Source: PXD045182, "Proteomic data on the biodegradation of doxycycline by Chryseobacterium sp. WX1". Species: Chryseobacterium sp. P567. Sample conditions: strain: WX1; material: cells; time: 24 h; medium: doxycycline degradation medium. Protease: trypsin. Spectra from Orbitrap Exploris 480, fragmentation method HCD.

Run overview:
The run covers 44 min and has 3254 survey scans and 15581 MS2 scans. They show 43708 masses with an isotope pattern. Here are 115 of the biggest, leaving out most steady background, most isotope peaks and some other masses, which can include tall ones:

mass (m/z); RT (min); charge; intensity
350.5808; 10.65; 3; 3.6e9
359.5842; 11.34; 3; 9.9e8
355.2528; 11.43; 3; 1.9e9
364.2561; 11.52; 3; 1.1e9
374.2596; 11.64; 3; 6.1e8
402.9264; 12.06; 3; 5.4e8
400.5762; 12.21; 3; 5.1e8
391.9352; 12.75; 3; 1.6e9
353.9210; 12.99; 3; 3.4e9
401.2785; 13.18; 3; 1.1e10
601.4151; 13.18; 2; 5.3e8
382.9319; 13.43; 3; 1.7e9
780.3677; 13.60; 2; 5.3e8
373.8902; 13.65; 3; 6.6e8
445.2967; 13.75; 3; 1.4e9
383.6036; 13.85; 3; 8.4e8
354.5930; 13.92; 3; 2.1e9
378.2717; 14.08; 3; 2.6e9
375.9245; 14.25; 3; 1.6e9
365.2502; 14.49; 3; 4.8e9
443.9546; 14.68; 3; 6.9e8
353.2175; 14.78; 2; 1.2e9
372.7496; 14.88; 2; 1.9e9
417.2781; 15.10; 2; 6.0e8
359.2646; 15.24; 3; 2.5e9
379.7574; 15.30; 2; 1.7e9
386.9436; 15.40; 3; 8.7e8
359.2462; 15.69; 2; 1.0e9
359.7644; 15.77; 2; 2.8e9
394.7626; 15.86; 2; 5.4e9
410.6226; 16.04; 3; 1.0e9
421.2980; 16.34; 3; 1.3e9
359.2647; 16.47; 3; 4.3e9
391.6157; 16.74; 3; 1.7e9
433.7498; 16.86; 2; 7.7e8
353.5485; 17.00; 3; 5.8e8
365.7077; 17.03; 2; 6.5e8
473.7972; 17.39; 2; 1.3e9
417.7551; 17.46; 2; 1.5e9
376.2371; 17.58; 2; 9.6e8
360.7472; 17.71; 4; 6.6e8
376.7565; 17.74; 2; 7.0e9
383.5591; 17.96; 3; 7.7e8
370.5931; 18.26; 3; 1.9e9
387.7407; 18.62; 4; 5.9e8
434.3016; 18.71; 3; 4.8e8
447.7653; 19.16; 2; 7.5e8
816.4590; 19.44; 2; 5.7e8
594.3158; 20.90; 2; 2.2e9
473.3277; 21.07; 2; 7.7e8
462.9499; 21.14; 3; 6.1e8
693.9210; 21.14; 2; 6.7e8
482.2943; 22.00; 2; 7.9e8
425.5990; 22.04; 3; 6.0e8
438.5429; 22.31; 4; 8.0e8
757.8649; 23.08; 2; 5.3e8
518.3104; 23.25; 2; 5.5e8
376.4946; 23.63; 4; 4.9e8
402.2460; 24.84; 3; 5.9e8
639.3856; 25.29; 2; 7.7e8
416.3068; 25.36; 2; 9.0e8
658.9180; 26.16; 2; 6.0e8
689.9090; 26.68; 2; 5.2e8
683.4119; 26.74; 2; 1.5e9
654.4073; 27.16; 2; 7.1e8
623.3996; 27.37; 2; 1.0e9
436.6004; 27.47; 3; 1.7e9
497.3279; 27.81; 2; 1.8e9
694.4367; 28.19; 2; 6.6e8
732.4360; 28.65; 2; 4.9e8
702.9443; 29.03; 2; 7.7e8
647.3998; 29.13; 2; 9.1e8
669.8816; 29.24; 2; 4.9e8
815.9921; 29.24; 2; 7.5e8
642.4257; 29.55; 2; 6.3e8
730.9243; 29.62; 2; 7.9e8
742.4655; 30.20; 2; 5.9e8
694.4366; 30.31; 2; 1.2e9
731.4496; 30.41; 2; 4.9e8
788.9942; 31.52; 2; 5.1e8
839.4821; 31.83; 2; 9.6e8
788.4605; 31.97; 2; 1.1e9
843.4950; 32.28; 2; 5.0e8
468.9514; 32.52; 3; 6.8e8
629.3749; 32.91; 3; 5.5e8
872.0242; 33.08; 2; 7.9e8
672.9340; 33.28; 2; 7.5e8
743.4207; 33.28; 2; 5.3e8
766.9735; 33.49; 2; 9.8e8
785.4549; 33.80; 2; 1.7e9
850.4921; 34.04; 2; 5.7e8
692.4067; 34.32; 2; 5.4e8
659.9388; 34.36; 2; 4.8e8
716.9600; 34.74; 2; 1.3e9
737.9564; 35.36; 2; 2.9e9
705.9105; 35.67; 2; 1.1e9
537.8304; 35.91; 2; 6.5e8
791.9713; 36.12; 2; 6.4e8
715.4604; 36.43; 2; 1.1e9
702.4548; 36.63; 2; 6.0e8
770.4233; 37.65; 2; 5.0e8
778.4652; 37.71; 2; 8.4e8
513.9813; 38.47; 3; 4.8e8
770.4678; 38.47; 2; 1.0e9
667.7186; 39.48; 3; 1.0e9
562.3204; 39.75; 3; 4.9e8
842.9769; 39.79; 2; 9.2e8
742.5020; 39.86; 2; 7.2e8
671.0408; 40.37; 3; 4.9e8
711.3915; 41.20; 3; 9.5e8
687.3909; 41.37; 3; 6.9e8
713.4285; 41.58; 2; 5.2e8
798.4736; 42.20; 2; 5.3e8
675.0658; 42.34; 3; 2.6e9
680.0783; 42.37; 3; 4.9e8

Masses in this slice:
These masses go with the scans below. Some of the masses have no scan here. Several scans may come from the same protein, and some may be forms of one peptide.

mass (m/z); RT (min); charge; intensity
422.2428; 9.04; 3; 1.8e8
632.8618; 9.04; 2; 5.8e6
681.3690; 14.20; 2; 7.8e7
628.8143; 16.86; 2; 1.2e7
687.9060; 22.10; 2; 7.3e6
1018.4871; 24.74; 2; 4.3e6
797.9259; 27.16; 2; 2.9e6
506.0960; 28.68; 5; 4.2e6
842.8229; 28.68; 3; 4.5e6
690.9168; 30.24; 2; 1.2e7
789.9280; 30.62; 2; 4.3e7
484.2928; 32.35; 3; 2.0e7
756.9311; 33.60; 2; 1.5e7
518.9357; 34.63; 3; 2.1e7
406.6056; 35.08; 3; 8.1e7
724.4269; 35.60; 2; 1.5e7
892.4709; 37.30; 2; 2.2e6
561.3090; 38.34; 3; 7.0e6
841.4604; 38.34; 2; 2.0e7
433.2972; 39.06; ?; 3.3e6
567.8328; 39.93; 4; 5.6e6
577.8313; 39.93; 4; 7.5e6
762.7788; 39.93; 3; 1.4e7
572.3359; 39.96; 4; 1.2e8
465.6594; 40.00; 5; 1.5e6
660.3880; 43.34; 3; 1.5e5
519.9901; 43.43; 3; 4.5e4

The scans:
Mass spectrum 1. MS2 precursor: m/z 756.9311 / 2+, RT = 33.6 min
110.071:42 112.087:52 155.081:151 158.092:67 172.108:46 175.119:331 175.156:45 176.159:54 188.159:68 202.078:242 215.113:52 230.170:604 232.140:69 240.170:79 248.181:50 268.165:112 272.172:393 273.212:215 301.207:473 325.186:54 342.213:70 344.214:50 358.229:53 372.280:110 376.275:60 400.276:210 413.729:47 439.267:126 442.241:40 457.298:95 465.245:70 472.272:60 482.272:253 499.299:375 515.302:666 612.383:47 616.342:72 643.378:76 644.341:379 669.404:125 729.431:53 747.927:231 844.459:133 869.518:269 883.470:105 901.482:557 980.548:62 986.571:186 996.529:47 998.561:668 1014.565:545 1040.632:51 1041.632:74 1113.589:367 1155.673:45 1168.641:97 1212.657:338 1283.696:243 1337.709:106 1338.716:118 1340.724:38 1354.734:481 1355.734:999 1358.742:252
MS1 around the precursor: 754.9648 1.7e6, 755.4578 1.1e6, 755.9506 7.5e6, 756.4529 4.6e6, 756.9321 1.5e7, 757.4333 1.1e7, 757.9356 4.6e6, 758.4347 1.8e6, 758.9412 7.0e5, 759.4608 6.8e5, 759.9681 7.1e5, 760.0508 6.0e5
Suggested sequence: [TMT6plex]-AVDEISGLPGIGR
Estimated confidence: almost certain
Runners-up: nothing close
Source protein: Recombination protein RecR (recR, A0AAD0YZQ3, Chryseobacterium indologenes)
Peak identities: 998.561 y10; 515.302 b3; 230.170 cleaved tag; 901.482 b7; 1014.565 b8; 301.207 b1; 644.341 b4; 499.299 y5; 1113.589 y11; 1212.657 y12; 175.119 y1; 869.518 y9; 482.272 y5-NH3; 747.927 precursor-H2O^2; 273.212 a1; 400.276 b2; 986.571 a8; 155.081 internal PG; 844.459 b6; 669.404 y7; 268.165 internal GLP; 372.280 a2; 883.470 b7-H2O; 1168.641 b10; 232.140 y2; 158.092 y1-NH3; 980.548 y10-H2O; 325.186 internal GLPG; 215.113 y2-NH3; 112.087 imm(R-NH3); 612.383 y6

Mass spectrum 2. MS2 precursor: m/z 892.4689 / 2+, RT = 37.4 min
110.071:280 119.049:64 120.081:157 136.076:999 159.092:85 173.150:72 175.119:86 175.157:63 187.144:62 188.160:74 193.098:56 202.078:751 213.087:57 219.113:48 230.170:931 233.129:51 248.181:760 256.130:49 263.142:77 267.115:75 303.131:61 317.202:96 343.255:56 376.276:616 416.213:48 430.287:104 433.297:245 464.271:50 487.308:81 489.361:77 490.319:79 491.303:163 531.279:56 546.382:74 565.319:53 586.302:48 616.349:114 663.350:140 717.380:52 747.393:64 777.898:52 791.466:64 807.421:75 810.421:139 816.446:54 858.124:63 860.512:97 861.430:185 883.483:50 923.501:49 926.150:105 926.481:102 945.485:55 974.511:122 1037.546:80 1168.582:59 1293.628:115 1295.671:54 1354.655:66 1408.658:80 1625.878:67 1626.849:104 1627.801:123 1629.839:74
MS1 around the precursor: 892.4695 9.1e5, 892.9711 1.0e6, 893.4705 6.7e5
Suggested sequence: [TMT6plex]-SLGEMNIFGDDK[TMT6plex]
Estimated confidence: almost certain
Runners-up: nothing close
Source protein: NTF2-like N-terminal transpeptidase (EU348_18255, A0A411DRM0, Chryseobacterium indologenes)
Peak identities: 230.170 cleaved tag; 376.276 y1; 861.430 b6; 491.303 y2; 120.081 imm(F); 663.350 y4; 810.421 y5; 974.511 b7; 1293.628 b10; 616.349 b4; 430.287 b2; 317.202 b1; 487.308 b3; 1408.658 b11; 1037.546 y7; 1354.655 y10; 747.393 b5; 1168.582 y8; 923.501 y6

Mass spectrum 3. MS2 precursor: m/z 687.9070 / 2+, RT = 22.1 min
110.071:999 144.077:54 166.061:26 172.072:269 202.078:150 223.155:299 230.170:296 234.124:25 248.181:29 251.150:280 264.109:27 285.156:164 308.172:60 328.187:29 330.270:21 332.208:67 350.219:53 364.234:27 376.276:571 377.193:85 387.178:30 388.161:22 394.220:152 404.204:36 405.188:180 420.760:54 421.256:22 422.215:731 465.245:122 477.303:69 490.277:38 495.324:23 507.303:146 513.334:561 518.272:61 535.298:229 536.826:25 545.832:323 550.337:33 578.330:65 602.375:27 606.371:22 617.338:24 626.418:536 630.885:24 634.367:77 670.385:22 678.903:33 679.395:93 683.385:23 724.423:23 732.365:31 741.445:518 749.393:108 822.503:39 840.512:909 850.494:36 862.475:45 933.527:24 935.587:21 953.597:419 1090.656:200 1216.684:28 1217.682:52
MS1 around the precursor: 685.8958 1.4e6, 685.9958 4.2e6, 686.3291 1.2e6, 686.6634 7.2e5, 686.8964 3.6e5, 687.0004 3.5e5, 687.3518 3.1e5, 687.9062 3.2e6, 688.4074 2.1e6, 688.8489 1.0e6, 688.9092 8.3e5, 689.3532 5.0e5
Suggested sequence: NGIHIVDLHK[TMT6plex]
Estimated confidence: almost certain
Runners-up: nothing close
Source protein: Small ribosomal subunit protein uS2 (rpsB, A0A411DHX8, Chryseobacterium indologenes)
Peak identities: 110.071 imm(H); 840.512 y5; 422.215 b4; 376.276 y1; 513.334 y2; 626.418 y3; 741.445 y4; 953.597 y6; 545.832 y7^2; 223.155 internal IH-CO; 230.170 cleaved tag; 251.150 internal IH; 172.072 b2; 535.298 b5; 1090.656 y7; 405.188 b4-NH3; 285.156 b3; 394.220 a4; 507.303 a5; 465.245 internal HIVD; 749.393 b7; 679.395 precursor-NH3^2; 634.367 b6; 477.303 y6^2; 518.272 b5-NH3; 308.172 internal GIH; 144.077 a2; 420.760 y5^2; 350.219 internal HIV; 862.475 b8; 822.503 y5-H2O; 404.204 b4-H2O; 678.903 precursor-H2O^2; 732.365 b7-NH3; 328.187 internal IVD; 364.234 internal IHI; 602.375 y8^2; 536.826 y7-H2O^2; 617.338 b6-NH3; 630.885 y9^2; 495.324 y2-H2O; 724.423 y4-NH3; 421.256 internal GIHI; 606.371 a6; 935.587 y6-H2O

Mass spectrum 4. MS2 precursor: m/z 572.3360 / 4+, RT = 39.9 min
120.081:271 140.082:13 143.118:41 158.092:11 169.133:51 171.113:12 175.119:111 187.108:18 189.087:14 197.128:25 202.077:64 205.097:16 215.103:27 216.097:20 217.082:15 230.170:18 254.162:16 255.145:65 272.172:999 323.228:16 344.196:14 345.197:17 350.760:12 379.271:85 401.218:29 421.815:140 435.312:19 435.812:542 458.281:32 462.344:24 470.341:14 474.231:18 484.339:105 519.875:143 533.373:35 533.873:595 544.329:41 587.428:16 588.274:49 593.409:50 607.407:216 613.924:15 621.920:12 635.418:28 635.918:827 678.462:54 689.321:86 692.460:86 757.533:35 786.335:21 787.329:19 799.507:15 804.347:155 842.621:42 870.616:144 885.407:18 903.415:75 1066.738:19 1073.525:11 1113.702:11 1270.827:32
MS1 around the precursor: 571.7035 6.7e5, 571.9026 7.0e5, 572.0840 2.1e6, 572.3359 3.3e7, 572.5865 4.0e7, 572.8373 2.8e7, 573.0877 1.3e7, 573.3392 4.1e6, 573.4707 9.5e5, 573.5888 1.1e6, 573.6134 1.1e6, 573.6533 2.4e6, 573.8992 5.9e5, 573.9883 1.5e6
Suggested sequence: [TMT6plex]-K[TMT6plex]LGIPVFGIVDTNSDPR
Estimated confidence: almost certain
Runners-up: nothing close
Source protein: Small ribosomal subunit protein uS2 (rpsB, A0A411DHX8, Chryseobacterium indologenes)
Peak identities: 272.172 y2; 635.918 b8^2; 533.873 b6^2; 435.812 b4^2; 120.081 imm(F); 607.407 b7^2; 804.347 y7; 870.616 b4; 175.119 y1; 484.339 b5^2; 689.321 y6; 692.460 b9^2; 379.271 b3^2; 903.415 y8; 255.145 y2-NH3; 169.133 internal PV-CO; 588.274 y5; 842.621 a4; 143.118 internal LG-CO; 757.533 b3; 1270.827 b8; 401.218 internal PVFG; 215.103 internal VD; 197.128 internal PV; 786.335 y7-H2O; 216.097 internal TN; 1066.738 b6; 230.170 cleaved tag; 885.407 y8-H2O; 474.231 y4; 187.108 internal VD-CO; 205.097 internal FG; 587.428 b1; 254.162 y2-H2O; 217.082 internal DT; 799.507 b11^2; 344.196 internal PVF; 189.087 internal DT-CO; 350.760 b2^2; 171.113 internal LG; 158.092 y1-NH3; 1073.525 y10

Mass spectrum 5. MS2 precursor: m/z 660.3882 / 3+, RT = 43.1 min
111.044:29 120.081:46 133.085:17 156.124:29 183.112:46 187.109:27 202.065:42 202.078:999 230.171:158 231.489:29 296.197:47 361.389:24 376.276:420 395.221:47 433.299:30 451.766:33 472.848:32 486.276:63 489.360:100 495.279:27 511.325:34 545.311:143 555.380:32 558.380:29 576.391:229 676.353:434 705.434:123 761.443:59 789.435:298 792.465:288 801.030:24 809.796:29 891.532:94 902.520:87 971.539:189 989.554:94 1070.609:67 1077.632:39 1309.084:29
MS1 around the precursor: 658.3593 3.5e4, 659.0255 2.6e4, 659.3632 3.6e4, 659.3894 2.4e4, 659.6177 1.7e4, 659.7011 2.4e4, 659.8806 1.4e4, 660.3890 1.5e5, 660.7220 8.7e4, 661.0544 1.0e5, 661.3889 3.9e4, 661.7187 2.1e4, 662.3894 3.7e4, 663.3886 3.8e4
Suggested sequence: [TMT6plex]-SIDMILSVVSESIK[TMT6plex]
Estimated confidence: almost certain
Runners-up: nothing close
Source protein: Small ribosomal subunit protein uS2 (rpsB, A0A411DHX8, Chryseobacterium indologenes)
Peak identities: 676.353 b4; 376.276 y1; 789.435 b5; 792.465 y5; 576.391 y3; 971.539 b7-H2O; 230.171 cleaved tag; 545.311 b3; 705.434 y4; 489.360 y2; 989.554 b7; 891.532 y6; 902.520 b6; 1070.609 b8-H2O; 761.443 a5; 1077.632 y8; 558.380 y3-H2O; 187.109 internal SV

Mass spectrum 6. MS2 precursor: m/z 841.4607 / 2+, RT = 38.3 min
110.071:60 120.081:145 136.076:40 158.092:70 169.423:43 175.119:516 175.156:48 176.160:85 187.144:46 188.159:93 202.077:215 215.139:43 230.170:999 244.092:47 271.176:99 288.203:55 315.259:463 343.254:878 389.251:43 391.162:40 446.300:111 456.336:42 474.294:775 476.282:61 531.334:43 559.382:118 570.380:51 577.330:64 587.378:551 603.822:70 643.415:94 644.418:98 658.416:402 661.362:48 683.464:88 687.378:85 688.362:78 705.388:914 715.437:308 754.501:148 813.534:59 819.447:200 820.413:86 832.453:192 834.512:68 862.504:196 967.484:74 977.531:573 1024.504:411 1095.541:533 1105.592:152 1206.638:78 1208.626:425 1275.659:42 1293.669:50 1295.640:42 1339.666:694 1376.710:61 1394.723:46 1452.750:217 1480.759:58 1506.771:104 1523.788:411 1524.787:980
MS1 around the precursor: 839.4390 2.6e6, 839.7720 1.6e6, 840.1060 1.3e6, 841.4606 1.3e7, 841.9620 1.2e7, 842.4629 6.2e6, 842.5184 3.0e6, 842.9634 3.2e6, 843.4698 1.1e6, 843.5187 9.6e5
Suggested sequence: [TMT6plex]-LMLAGFDQTSTLR
Estimated confidence: almost certain
Runners-up: nothing close
Source protein: Cell surface protein SprA (sprA, A0A411DU86, Chryseobacterium indologenes)
Peak identities: 230.170 cleaved tag; 705.388 y6; 343.254 b1; 474.294 b2; 1339.666 y12; 977.531 b7; 587.378 b3; 1095.541 y10; 175.119 y1; 315.259 a1; 1208.626 y11; 1024.504 y9; 658.416 b4; 715.437 b5; 862.504 b6; 832.453 precursor-H2O^2; 1105.592 b8; 120.081 imm(F); 559.382 a3; 446.300 a2; 271.176 y2-NH3; 820.413 y7; 687.378 y6-H2O; 1206.638 b9; 688.362 y6-NH3; 967.484 y8; 158.092 y1-NH3; 834.512 a6; 577.330 y5; 1376.710 b11-H2O; 476.282 y4; 288.203 y2; 1293.669 b10; 244.092 internal DQ; 1394.723 b11; 187.144 internal TL-CO; 215.139 internal TL; 389.251 y3; 1275.659 b10-H2O; 391.162 internal FDQ

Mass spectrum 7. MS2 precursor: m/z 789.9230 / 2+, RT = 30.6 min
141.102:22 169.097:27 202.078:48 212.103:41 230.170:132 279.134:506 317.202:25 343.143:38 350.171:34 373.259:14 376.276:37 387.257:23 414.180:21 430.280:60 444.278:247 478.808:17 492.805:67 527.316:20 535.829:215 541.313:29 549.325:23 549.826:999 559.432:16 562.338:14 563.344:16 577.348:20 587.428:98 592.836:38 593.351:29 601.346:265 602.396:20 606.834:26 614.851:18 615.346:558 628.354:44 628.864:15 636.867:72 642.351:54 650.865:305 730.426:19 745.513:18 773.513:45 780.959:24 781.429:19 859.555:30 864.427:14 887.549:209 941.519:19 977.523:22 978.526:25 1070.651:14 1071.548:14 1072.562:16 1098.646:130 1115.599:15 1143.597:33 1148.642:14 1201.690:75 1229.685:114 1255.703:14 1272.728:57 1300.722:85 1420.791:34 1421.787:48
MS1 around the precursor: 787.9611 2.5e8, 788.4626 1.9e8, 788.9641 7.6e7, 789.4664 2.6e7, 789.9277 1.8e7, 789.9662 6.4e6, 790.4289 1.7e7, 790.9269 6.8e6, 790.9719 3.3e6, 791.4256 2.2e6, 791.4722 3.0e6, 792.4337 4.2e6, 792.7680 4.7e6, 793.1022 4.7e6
Suggested sequence: [TMT6plex]-K[TMT6plex]WNPNMAPY
Estimated confidence: highly likely
Runners-up: nothing close
Source protein: Small ribosomal subunit protein uS2 (rpsB, A0A411DHX8, Chryseobacterium indologenes)
Peak identities: 549.826 b5^2; 615.346 b6^2; 279.134 y2; 650.865 b7^2; 887.549 b3; 230.170 cleaved tag; 1098.646 b5; 1229.685 b6; 587.428 b1; 1300.722 b7; 1201.690 a6; 492.805 b4^2; 1272.728 a7; 642.351 b7-NH3^2; 773.513 b2; 212.103 internal NP; 343.143 internal PNM; 350.171 y3; 859.555 a3; 541.313 b5-NH3^2; 169.097 internal AP; 606.834 b6-NH3^2; 141.102 internal AP-CO; 414.180 internal PNMA; 745.513 a2; 559.432 a1; 1070.651 a5

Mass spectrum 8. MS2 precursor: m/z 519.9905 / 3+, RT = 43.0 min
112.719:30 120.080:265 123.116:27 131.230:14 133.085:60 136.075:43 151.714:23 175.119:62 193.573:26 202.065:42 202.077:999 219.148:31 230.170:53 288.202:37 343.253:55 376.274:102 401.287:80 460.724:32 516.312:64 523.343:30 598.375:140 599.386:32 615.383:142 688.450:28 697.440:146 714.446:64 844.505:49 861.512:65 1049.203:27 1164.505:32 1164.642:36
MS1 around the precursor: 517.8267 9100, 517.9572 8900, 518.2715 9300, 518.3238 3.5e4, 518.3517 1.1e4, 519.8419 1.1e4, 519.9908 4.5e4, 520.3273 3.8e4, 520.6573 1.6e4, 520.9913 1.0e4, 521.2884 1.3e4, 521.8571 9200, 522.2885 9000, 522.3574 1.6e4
Suggested sequence: [TMT6plex]-LPSAVFVVDILR
Estimated confidence: almost certain
Runners-up: nothing close
Source protein: Small ribosomal subunit protein uS2 (rpsB, A0A411DHX8, Chryseobacterium indologenes)
Peak identities: 120.080 imm(F); 697.440 b5; 615.383 y5; 598.375 b4; 401.287 y3; 861.512 y7; 714.446 y6; 516.312 y4; 175.119 y1; 343.253 b1; 230.170 cleaved tag; 844.505 b6; 288.202 y2

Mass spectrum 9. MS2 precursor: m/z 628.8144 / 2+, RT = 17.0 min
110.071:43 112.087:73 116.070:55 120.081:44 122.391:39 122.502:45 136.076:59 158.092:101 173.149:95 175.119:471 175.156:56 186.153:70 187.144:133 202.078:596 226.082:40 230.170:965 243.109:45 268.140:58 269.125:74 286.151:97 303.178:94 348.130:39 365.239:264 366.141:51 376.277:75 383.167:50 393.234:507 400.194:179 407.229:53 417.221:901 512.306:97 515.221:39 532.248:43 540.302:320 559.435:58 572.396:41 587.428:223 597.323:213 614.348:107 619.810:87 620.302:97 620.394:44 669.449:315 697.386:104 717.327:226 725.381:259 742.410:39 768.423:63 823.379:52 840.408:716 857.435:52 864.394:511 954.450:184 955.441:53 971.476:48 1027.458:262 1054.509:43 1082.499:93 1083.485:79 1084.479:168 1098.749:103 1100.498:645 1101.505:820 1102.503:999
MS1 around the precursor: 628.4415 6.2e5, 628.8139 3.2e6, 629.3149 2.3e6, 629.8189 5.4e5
Suggested sequence: [TMT6plex]-YFGQDNQR
Estimated confidence: almost certain
Runners-up: nothing close
Source protein: TonB-dependent receptor (EU348_08880, A0A411DLW0, Chryseobacterium indologenes)
Peak identities: 230.170 cleaved tag; 417.221 y3; 840.408 b5; 864.394 y7; 393.234 b1; 175.119 y1; 540.302 b2; 365.239 a1; 725.381 b4; 717.327 y6; 597.323 b3; 954.450 b6; 400.194 y3-NH3; 697.386 a4; 158.092 y1-NH3; 620.302 precursor-NH3^2; 512.306 a2; 286.151 y2-NH3; 303.178 y2; 619.810 precursor-H2O^2; 112.087 imm(R-NH3); 136.076 imm(Y); 823.379 b5-NH3; 243.109 internal NQ; 120.081 imm(F); 532.248 y4; 515.221 y4-NH3

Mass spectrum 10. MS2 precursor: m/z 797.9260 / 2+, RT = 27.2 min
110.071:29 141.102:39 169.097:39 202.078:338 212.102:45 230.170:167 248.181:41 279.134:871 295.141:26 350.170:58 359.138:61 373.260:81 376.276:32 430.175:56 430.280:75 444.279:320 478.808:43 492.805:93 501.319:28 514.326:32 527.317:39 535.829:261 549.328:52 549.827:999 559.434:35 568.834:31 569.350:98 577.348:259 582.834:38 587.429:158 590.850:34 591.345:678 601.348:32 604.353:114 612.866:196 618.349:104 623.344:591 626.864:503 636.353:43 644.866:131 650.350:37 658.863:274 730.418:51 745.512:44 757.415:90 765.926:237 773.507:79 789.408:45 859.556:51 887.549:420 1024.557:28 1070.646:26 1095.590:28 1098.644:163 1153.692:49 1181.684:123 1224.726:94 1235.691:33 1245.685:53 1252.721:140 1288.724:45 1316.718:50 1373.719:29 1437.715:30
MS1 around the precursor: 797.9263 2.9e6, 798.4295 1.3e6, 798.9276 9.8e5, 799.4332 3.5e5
Compared with scan 7, this peptide measures about 16.01 Da heavier. Recurring here: that scan's b1, b2, b3, b4^2, b5, b5^2, y2 and y3. Shifted by that mass, divided by the ion's charge: that scan's b6 to 1245.685, b6^2 to 623.344, b7 to 1316.718, b7^2 to 658.863.
Suggested sequence: [TMT6plex]-K[TMT6plex]WNPNM[Oxidation]APY
Estimated confidence: almost certain
Runners-up: nothing close
Source protein: Small ribosomal subunit protein uS2 (rpsB, A0A411DHX8, Chryseobacterium indologenes)
Peak identities: 549.827 b5^2; 279.134 y2; 623.344 b6^2; 887.549 b3; 658.863 b7^2; 765.926 precursor-CH4SO^2; 230.170 cleaved tag; 1098.644 b5; 587.429 b1; 1252.721 b7-CH4SO; 1181.684 b6-CH4SO; 492.805 b4^2; 773.507 b2; 359.138 internal PNM[Oxidation]; 350.170 y3; 430.175 internal PNM[Oxidation]A; 1245.685 b6; 859.556 a3; 1316.718 b7; 1288.724 a7; 789.408 precursor-NH3^2; 212.102 internal NP; 745.512 a2; 169.097 internal AP; 141.102 internal AP-CO; 650.350 b7-NH3^2; 559.434 a1; 1070.646 a5

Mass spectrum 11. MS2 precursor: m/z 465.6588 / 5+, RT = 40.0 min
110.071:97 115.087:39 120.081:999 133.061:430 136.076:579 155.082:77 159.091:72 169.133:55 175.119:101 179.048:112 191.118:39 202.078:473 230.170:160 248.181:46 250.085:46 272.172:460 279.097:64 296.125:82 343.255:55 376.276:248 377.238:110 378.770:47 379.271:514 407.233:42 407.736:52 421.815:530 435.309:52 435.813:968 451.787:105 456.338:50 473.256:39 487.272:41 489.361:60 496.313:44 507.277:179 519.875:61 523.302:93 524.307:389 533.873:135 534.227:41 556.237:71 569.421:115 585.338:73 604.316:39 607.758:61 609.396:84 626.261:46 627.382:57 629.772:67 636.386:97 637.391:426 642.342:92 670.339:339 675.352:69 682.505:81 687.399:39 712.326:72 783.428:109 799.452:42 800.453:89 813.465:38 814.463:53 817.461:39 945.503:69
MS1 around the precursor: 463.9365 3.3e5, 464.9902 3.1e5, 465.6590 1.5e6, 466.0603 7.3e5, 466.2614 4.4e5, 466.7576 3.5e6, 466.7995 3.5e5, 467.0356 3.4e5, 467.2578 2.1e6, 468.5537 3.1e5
Suggested sequence: no reliable match

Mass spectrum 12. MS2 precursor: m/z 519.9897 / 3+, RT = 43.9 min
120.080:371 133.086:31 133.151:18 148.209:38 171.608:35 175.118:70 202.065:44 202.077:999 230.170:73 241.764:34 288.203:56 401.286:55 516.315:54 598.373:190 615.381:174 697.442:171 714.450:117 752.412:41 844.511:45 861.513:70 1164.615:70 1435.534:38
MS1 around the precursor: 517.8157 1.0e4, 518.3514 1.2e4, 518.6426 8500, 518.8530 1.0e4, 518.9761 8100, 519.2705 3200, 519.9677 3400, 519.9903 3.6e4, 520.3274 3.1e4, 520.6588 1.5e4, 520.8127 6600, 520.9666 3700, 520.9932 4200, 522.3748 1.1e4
Same precursor as scan 8. Recurring here: scan 8's b6, y1, y2, y3, y4, y5, y6 and y7.
Suggested sequence: [TMT6plex]-LPSAVFVVDILR
Estimated confidence: almost certain
Runners-up: nothing close
Source protein: Small ribosomal subunit protein uS2 (rpsB, A0A411DHX8, Chryseobacterium indologenes)
Peak identities: 120.080 imm(F); 598.373 b4; 615.381 y5; 697.442 b5; 714.450 y6; 230.170 cleaved tag; 175.118 y1; 861.513 y7; 288.203 y2; 401.286 y3; 516.315 y4; 844.511 b6

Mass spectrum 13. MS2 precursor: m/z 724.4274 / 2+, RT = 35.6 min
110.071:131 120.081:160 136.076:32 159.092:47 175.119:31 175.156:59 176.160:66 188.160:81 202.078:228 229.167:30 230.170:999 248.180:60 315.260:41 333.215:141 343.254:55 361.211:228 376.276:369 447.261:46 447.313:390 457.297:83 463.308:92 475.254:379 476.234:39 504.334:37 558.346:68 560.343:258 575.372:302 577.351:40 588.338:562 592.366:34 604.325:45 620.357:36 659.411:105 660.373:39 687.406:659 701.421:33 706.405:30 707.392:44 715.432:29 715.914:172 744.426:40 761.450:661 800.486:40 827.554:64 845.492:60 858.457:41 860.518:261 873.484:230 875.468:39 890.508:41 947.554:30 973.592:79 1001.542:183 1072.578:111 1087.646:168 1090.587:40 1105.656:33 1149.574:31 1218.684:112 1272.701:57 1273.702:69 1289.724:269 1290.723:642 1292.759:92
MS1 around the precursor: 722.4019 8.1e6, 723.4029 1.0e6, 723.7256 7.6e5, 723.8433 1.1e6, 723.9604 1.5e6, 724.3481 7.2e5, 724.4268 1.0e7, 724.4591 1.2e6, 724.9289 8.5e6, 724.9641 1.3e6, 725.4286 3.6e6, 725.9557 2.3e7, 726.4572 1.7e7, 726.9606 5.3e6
Suggested sequence: [TMT6plex]-MNLVWQAK[TMT6plex]
Estimated confidence: almost certain
Runners-up: nothing close
Source protein: Cell surface protein SprA (sprA, A0A411DU86, Chryseobacterium indologenes)
Peak identities: 230.170 cleaved tag; 761.450 y4; 687.406 b4; 588.338 b3; 447.313 y2; 475.254 b2; 376.276 y1; 575.372 y3; 860.518 y5; 560.343 a3; 873.484 b5; 361.211 b1; 1001.542 b6; 715.914 precursor-NH3^2; 1087.646 y7; 333.215 a1; 1072.578 b7; 659.411 a4; 558.346 y3-NH3; 845.492 a5; 159.092 imm(W); 447.261 a2; 744.426 y4-NH3

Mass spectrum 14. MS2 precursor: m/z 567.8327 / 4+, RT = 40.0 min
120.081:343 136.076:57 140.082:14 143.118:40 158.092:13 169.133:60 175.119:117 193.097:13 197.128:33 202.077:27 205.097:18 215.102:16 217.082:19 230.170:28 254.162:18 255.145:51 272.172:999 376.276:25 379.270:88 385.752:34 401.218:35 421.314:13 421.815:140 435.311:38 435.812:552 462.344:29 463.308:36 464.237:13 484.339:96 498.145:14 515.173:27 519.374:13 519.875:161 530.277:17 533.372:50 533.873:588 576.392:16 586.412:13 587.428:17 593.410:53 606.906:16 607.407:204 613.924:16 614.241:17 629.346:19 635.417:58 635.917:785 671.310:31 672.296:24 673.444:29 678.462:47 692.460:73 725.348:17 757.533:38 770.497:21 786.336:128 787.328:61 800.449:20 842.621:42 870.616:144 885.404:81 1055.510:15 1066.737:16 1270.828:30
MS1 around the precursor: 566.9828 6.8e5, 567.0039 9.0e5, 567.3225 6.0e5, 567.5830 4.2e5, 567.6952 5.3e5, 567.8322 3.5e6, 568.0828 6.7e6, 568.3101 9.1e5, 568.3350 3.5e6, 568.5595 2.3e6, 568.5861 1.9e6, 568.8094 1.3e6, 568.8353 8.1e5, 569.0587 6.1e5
Suggested sequence: [TMT6plex]-K[TMT6plex]LGIPVFGIVD[Dehydrated]TNSDPR
Estimated confidence: less likely
Runners-up: [TMT6plex]-K[TMT6plex]LGIPVFGIVDT[Dehydrated]NSDPR, less likely; [TMT6plex]-K[TMT6plex]LGIPVFGIVDTNS[Dehydrated]DPR, less likely; [TMT6plex]-K[TMT6plex]LGIPVFGIVDTNSD[Dehydrated]PR, less likely
The fragments leave the site open.
Source protein: Small ribosomal subunit protein uS2 (rpsB, A0A411DHX8, Chryseobacterium indologenes)
Peak identities (first sequence): 272.172 y2; 635.917 b8^2; 533.873 b6^2; 435.812 b4^2; 120.081 imm(F); 607.407 b7^2; 870.616 b4; 786.336 y7; 175.119 y1; 484.339 b5^2; 379.270 b3^2; 885.404 y8; 692.460 b9^2; 169.133 internal PV-CO; 255.145 y2-NH3; 842.621 a4; 757.533 b3; 401.218 internal PVFG; 197.128 internal PV; 671.310 y6-H2O; 1270.828 b8; 230.170 cleaved tag; 672.296 y6-NH3; 254.162 y2-H2O; 205.097 internal FG; 587.428 b1; 1066.737 b6; 1055.510 y10; 158.092 y1-NH3

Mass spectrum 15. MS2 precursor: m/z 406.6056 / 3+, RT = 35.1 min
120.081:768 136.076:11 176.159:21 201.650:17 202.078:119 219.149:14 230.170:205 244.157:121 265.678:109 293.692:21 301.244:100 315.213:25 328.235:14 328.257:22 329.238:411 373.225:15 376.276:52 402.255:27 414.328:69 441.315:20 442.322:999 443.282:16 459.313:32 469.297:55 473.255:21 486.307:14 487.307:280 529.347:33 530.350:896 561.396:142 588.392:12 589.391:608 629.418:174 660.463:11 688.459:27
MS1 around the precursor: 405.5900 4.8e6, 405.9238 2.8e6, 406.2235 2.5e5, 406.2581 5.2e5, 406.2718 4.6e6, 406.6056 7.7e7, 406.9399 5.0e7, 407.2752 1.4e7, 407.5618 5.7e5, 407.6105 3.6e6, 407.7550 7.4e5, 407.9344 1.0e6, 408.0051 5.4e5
Suggested sequence: [TMT6plex]-VLFVAT[Dehydrated]K[TMT6plex]
Estimated confidence: highly likely
Runners-up: nothing close
Source protein: Small ribosomal subunit protein uS2 (rpsB, A0A411DHX8, Chryseobacterium indologenes)
Peak identities: 442.322 b2; 530.350 y3; 120.081 imm(F); 589.391 b3; 329.238 b1; 230.170 cleaved tag; 629.418 y4; 561.396 a3; 265.678 y3^2; 301.244 a1; 414.328 a2; 376.276 y1; 459.313 y2; 688.459 b4; 315.213 y4^2; 660.463 a4

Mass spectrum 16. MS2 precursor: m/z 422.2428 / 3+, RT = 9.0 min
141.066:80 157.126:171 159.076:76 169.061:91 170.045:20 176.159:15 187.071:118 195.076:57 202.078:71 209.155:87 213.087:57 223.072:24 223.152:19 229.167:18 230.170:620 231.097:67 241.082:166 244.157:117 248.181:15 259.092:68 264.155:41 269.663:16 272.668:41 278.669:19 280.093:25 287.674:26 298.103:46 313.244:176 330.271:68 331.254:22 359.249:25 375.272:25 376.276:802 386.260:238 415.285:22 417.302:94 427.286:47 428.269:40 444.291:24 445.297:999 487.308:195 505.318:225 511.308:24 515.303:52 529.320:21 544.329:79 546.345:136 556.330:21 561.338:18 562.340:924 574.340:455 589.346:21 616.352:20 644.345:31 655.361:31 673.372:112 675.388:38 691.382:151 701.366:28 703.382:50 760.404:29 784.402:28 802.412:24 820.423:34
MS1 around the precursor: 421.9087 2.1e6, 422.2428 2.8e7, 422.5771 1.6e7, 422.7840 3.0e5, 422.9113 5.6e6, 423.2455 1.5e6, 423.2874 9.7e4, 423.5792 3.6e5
Suggested sequence: SK[TMT6plex]EEGEK[TMT6plex]
Estimated confidence: almost certain
Runners-up: nothing close
Source protein: Small ribosomal subunit protein uS2 (rpsB, A0A411DHX8, Chryseobacterium indologenes)
Peak identities: 445.297 b2; 562.340 y3; 376.276 y1; 230.170 cleaved tag; 574.340 b3; 505.318 y2; 487.308 y2-H2O; 241.082 internal EE-H2O; 691.382 y4; 546.345 a3; 187.071 internal EG; 244.157 y2-H2O^2; 673.372 y4-H2O; 417.302 a2; 169.061 internal EG-H2O; 544.329 y3-H2O; 159.076 internal EG-CO; 259.092 internal EE; 231.097 internal EE-CO; 703.382 b4; 427.286 b2-H2O; 272.668 y3-H2O^2; 428.269 b2-NH3; 675.388 a4; 820.423 y5; 760.404 b5; 287.674 b3^2; 359.249 y1-NH3; 802.412 y5-H2O; 556.330 b3-H2O; 589.346 y6^2; 616.352 internal K[TMT6plex]EE; 278.669 b3-H2O^2; 223.152 b2^2

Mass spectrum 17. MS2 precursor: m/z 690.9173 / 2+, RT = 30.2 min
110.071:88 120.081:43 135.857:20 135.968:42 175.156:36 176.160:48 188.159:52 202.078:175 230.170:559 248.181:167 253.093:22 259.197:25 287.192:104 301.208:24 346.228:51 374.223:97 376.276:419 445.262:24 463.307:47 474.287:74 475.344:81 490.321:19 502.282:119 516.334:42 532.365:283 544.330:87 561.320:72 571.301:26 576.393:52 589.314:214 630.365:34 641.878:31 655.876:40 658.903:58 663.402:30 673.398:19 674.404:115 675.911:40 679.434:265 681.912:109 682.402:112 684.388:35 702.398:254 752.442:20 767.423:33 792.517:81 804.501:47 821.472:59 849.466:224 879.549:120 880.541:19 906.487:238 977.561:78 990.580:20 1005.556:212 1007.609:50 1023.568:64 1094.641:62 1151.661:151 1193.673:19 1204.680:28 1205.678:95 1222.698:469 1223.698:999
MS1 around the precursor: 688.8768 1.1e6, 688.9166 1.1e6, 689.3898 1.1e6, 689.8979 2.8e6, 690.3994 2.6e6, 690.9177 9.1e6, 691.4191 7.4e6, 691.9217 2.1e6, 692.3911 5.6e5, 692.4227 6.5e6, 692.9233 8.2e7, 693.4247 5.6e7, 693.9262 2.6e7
Suggested sequence: [TMT6plex]-GSQSLFGVK[TMT6plex]
Estimated confidence: almost certain
Runners-up: nothing close
Source protein: Cell surface protein SprA (sprA, A0A411DU86, Chryseobacterium indologenes)
Peak identities: 230.170 cleaved tag; 376.276 y1; 532.365 y3; 679.434 y4; 702.398 b5; 906.487 b7; 849.466 b6; 589.314 b4; 1005.556 b8; 879.549 y6; 502.282 b3; 674.404 a5; 682.402 precursor-NH3^2; 681.912 precursor-H2O^2; 287.192 b1; 374.223 b2; 792.517 y5; 475.344 y2; 977.561 a8; 474.287 a3; 561.320 a4; 1094.641 y8; 821.472 a6; 346.228 a2; 1007.609 y7; 120.081 imm(F); 684.388 b5-H2O; 571.301 b4-H2O; 259.197 a1; 990.580 y7-NH3

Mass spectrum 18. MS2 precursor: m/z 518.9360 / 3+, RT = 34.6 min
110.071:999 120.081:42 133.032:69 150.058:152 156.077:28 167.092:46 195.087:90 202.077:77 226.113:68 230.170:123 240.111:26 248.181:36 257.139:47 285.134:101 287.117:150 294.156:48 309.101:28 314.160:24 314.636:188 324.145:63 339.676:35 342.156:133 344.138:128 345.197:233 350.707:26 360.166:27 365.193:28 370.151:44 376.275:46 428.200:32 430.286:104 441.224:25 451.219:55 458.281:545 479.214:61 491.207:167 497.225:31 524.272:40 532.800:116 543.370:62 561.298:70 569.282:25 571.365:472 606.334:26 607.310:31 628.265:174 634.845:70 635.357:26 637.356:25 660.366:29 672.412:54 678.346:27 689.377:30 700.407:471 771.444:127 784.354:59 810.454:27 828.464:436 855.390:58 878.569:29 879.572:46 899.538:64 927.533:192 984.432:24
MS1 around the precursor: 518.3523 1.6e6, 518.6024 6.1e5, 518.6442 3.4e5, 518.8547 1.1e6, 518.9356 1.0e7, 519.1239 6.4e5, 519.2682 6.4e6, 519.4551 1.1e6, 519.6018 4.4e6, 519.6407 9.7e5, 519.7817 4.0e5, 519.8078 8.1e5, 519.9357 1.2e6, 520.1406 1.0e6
Suggested sequence: [TMT6plex]-DLLEAGVHFGHM
Estimated confidence: almost certain
Runners-up: nothing close
Source protein: Small ribosomal subunit protein uS2 (rpsB, A0A411DHX8, Chryseobacterium indologenes)
Peak identities: 110.071 imm(H); 458.281 b2; 571.365 b3; 700.407 b4; 828.464 b6; 345.197 b1; 927.533 b7; 314.636 y5^2; 628.265 y5; 491.207 y4; 150.058 y1; 287.117 y2; 342.156 internal HFG; 344.138 y3; 771.444 b5; 230.170 cleaved tag; 532.800 b8^2; 430.286 a2; 285.134 internal HF; 195.087 internal GH; 634.845 b10^2; 899.538 a7; 543.370 a3; 479.214 internal HFGH; 784.354 y7; 855.390 y8; 672.412 a4; 294.156 internal GVH; 257.139 internal HF-CO; 167.092 internal GH-CO; 120.081 imm(F); 428.200 y8^2; 365.193 internal AGVH; 810.454 b6-H2O; 606.334 b9^2; 441.224 internal GVHF; 984.432 y9

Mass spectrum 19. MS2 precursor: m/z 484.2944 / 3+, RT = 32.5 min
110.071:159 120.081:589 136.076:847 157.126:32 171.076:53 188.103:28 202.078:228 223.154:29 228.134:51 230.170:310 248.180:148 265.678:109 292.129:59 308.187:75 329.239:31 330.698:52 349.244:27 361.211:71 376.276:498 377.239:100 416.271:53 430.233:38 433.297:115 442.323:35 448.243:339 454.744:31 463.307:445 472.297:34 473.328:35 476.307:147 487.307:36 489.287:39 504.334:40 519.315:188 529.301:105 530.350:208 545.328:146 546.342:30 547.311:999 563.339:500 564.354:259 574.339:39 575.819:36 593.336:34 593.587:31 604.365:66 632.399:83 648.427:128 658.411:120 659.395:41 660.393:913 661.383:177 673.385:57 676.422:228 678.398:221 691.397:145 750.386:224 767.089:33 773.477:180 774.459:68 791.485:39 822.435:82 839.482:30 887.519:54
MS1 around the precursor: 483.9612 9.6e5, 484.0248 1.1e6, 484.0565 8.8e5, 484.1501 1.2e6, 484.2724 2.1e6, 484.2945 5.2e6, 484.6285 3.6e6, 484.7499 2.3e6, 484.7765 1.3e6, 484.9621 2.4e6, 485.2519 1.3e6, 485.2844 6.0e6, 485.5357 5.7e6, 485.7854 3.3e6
Suggested sequence: [TMT6plex]-MSVILNTSK[TMT6plex]
Estimated confidence: almost certain
Runners-up: nothing close
Source protein: Magnesium-transporting ATPase, P-type 1 (mgtA, A0AAD0Z0D1, Chryseobacterium indologenes)
Peak identities: 547.311 b3; 660.393 b4; 376.276 y1; 463.307 y2; 448.243 b2; 230.170 cleaved tag; 564.354 y3; 678.398 y4; 519.315 a3; 773.477 b5; 529.301 b3-H2O; 632.399 a4; 361.211 b1; 774.459 y5-NH3; 887.519 b6; 330.698 y4-H2O^2; 228.134 internal LN; 791.485 y5; 430.233 b2-H2O; 546.342 y3-H2O; 223.154 y2-H2O^2

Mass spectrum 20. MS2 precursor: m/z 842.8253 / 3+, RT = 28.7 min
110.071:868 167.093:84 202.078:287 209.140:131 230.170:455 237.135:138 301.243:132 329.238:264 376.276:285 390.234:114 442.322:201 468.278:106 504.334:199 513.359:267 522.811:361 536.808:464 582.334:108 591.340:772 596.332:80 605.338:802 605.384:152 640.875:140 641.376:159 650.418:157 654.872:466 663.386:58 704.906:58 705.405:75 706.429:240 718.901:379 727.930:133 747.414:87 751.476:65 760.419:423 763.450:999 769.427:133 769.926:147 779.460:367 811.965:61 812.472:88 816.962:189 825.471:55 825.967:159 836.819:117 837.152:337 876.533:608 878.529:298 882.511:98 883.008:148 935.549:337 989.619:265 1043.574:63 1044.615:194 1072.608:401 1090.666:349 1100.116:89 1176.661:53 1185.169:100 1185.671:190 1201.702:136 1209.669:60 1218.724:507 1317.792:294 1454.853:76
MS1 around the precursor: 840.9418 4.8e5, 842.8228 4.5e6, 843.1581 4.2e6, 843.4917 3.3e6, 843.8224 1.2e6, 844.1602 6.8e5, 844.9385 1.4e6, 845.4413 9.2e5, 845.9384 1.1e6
Suggested sequence: [TMT6plex]-VLAHEVGHHVQTLLGTTQK[TMT6plex]
Estimated confidence: almost certain
Runners-up: nothing close
Source protein: Metalloprotease (EU348_18280, A0A411DRP8, Chryseobacterium indologenes)
Peak identities: 763.450 y5; 110.071 imm(H); 605.338 b9^2; 876.533 y6; 1218.724 y9; 654.872 b10^2; 536.808 b8^2; 230.170 cleaved tag; 760.419 b12-H2O^2; 1072.608 b8; 718.901 b11^2; 779.460 b5; 1090.666 y8; 837.152 precursor-NH3^3; 935.549 b7; 878.529 b6; 1317.792 y10; 376.276 y1; 513.359 b3; 989.619 y7; 329.238 b1; 706.429 y4; 442.322 b2; 504.334 y2; 1044.615 a8; 816.962 b13-H2O^2; 825.967 b13^2; 650.418 b4; 605.384 y3; 883.008 b14^2 isotope; 769.926 b12^2 isotope; 237.135 internal HV; 1201.702 y9-NH3; 727.930 y11^2; 769.427 b12^2; 301.243 a1; 209.140 internal HV-CO; 836.819 precursor-H2O^3; 390.234 b5^2; 468.278 b7^2; 882.511 b14^2; 596.332 b9-H2O^2; 1454.853 y11; 1209.669 b9

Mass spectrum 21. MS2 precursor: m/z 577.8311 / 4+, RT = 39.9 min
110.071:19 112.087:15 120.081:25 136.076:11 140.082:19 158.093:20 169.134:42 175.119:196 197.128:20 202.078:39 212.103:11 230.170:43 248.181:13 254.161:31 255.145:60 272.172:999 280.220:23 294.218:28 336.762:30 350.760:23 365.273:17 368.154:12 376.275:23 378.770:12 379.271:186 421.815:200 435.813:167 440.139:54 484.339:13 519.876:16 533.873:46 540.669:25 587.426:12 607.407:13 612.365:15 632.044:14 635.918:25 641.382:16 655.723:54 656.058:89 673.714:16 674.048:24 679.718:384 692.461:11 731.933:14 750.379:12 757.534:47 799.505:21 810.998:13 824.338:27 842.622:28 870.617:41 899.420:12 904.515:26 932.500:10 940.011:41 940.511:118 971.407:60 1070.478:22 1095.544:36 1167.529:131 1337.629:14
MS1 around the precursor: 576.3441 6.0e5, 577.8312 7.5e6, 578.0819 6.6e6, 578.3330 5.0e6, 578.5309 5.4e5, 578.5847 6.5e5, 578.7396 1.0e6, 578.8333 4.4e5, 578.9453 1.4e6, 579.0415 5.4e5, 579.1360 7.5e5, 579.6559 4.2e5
Compared with scan 4, the neutral mass is about 21.98 Da heavier. Recurring here: scan 4's b4^2, b5^2, b6^2, b7^2, b8^2, b9^2, y1 and y2.
Suggested sequence: [TMT6plex]-K[TMT6plex]LGIPVFGIVDTNSDPR plus a sodium ion in place of a proton (+21.982 Da), site not determined
Estimated confidence: highly likely
Runners-up: nothing close
Source protein: Small ribosomal subunit protein uS2 (rpsB, A0A411DHX8, Chryseobacterium indologenes)
Peak identities: 272.172 y2; 175.119 y1; 379.271 b3^2; 435.813 b4^2; 255.145 y2-NH3; 440.139 internal D[Cation:Na]TNS; 757.534 b3; 533.873 b6^2; 230.170 cleaved tag; 169.134 internal PV-CO; 870.617 b4; 254.161 y2-H2O; 842.622 a4; 294.218 b1^2; 120.081 imm(F); 635.918 b8^2; 350.760 b2^2; 197.128 internal PV; 158.093 y1-NH3; 112.087 imm(R-NH3); 484.339 b5^2; 607.407 b7^2; 587.426 b1; 692.461 b9^2

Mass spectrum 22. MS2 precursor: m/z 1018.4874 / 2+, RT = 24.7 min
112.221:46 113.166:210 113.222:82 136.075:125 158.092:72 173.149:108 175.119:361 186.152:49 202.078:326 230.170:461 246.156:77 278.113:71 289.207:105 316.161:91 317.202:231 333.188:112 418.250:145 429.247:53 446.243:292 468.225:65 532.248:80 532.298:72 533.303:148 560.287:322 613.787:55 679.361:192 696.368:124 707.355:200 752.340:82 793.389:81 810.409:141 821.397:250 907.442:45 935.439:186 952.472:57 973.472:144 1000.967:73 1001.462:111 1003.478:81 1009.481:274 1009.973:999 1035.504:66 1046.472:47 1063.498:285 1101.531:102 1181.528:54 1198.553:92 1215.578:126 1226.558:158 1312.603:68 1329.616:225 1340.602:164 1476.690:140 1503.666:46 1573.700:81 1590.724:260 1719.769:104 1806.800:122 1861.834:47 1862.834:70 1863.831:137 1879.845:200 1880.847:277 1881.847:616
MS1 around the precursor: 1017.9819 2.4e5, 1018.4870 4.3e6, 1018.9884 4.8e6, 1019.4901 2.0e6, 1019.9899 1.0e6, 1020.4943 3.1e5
Suggested sequence: [TMT6plex]-SENFNNQYNYSLSAR
Estimated confidence: almost certain
Runners-up: nothing close
Source protein: TonB-dependent receptor (EU348_08880, A0A411DLW0, Chryseobacterium indologenes)
Peak identities: 1009.973 precursor-NH3^2; 230.170 cleaved tag; 175.119 y1; 560.287 b3; 446.243 b2; 1063.498 b7; 1009.481 precursor-H2O^2; 821.397 b5; 317.202 b1; 1329.616 y11; 707.355 b4; 679.361 a4; 935.439 b6; 1340.602 b9; 1226.558 b8; 533.303 y5; 418.250 a2; 973.472 y8; 810.409 y7; 1476.690 y12; 1215.578 y10; 136.075 imm(Y); 696.368 y6; 333.188 y3; 289.207 a1; 1719.769 y14; 1101.531 y9; 1198.553 y10-NH3; 316.161 y3-NH3; 793.389 y7-NH3; 246.156 y2; 158.092 y1-NH3; 278.113 internal YN; 1312.603 a9; 1035.504 a7; 429.247 y4-NH3; 1046.472 b7-NH3; 1503.666 b10; 907.442 a6

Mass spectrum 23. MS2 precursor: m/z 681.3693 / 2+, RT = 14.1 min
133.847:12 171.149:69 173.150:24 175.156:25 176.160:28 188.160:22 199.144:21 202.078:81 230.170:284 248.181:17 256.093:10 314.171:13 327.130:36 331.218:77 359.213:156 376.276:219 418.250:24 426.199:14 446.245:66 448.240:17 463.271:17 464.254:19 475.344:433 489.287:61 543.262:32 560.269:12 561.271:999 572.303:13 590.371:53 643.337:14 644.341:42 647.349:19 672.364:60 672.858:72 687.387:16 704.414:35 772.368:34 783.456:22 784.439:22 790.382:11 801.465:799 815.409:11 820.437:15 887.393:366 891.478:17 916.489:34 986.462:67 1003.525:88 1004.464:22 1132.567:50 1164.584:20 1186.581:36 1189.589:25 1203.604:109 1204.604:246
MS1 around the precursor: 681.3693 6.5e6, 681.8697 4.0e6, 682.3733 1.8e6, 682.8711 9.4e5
Suggested sequence: [TMT6plex]-ESDPNDVK[TMT6plex]
Estimated confidence: almost certain
Runners-up: nothing close
Source protein: NTF2-like N-terminal transpeptidase (EU348_18255, A0A411DRM0, Chryseobacterium indologenes)
Peak identities: 561.271 b3; 801.465 y5; 475.344 y2; 887.393 b6; 230.170 cleaved tag; 376.276 y1; 359.213 b1; 1003.525 y7; 331.218 a1; 672.858 precursor-NH3^2; 986.462 b7; 446.245 b2; 672.364 precursor-H2O^2; 590.371 y3; 327.130 internal DPN; 704.414 y4; 772.368 b5; 916.489 y6; 543.262 b3-H2O; 418.250 a2; 784.439 y5-NH3; 783.456 y5-H2O; 687.387 y4-NH3; 426.199 internal PNDV

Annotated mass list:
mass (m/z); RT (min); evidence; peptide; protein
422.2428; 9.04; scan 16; SK[TMT6plex]EEGEK[TMT6plex]; rpsB
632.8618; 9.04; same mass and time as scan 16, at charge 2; SK[TMT6plex]EEGEK[TMT6plex]; rpsB
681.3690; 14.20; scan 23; [TMT6plex]-ESDPNDVK[TMT6plex]; NTF2-like N-terminal transpeptidase (A0A411DRM0)
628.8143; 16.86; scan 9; [TMT6plex]-YFGQDNQR; TonB-dependent receptor (A0A411DLW0)
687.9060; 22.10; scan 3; NGIHIVDLHK[TMT6plex]; rpsB
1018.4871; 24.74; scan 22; [TMT6plex]-SENFNNQYNYSLSAR; TonB-dependent receptor (A0A411DLW0)
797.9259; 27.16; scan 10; [TMT6plex]-K[TMT6plex]WNPNM[Oxidation]APY; rpsB
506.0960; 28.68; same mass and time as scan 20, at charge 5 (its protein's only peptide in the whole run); [TMT6plex]-VLAHEVGHHVQTLLGTTQK[TMT6plex]; Metalloprotease (A0A411DRP8) (rests on one peptide)
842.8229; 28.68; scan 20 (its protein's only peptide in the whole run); [TMT6plex]-VLAHEVGHHVQTLLGTTQK[TMT6plex]; Metalloprotease (A0A411DRP8) (rests on one peptide)
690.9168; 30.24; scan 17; [TMT6plex]-GSQSLFGVK[TMT6plex]; sprA
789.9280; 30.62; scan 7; [TMT6plex]-K[TMT6plex]WNPNMAPY; rpsB
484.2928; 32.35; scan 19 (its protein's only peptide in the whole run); [TMT6plex]-MSVILNTSK[TMT6plex]; mgtA (rests on one peptide)
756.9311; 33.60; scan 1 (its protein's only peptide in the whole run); [TMT6plex]-AVDEISGLPGIGR; recR (rests on one peptide)
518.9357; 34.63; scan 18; [TMT6plex]-DLLEAGVHFGHM; rpsB
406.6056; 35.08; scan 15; [TMT6plex]-VLFVAT[Dehydrated]K[TMT6plex]; rpsB
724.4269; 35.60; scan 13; [TMT6plex]-MNLVWQAK[TMT6plex]; sprA
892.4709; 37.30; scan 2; [TMT6plex]-SLGEMNIFGDDK[TMT6plex]; NTF2-like N-terminal transpeptidase (A0A411DRM0)
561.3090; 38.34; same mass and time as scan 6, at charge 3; [TMT6plex]-LMLAGFDQTSTLR; sprA
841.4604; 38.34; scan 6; [TMT6plex]-LMLAGFDQTSTLR; sprA
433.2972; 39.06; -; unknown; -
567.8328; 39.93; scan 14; [TMT6plex]-K[TMT6plex]LGIPVFGIVD[Dehydrated]TNSDPR (site uncertain); rpsB
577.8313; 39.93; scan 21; [TMT6plex]-K[TMT6plex]LGIPVFGIVDTNSDPR with a sodium ion in place of a proton (+21.982 Da); the site is not settled; rpsB
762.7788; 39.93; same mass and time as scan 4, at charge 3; [TMT6plex]-K[TMT6plex]LGIPVFGIVDTNSDPR; rpsB
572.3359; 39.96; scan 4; [TMT6plex]-K[TMT6plex]LGIPVFGIVDTNSDPR; rpsB
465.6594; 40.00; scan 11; unknown; -
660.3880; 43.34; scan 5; [TMT6plex]-SIDMILSVVSESIK[TMT6plex]; rpsB
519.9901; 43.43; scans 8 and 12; [TMT6plex]-LPSAVFVVDILR; rpsB

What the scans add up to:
- Scans 2 and 23: 2 peptides of NTF2-like N-terminal transpeptidase (EU348_18255, A0A411DRM0, Chryseobacterium indologenes). These scans cover residues 108-119 and 122-129 of its 399 residues.
- Scans 3, 4, 5, 7, 8, 10, 12, 14, 15, 16, 18 and 21: 8 peptides of Small ribosomal subunit protein uS2 (rpsB, A0A411DHX8, Chryseobacterium indologenes). These scans cover residues 8-19, 22-30, 36-45, 67-73, 157-168, 178-194, 209-222 and 235-241 of its 253 residues.
- Scans 6, 13 and 17: 3 peptides of Cell surface protein SprA (sprA, A0A411DU86, Chryseobacterium indologenes). These scans cover residues 187-194, 239-247 and 1191-1203 of its 2347 residues.
- Scans 9 and 22: 2 peptides of TonB-dependent receptor (EU348_08880, A0A411DLW0, Chryseobacterium indologenes). These scans cover residues 226-233 and 431-445 of its 701 residues.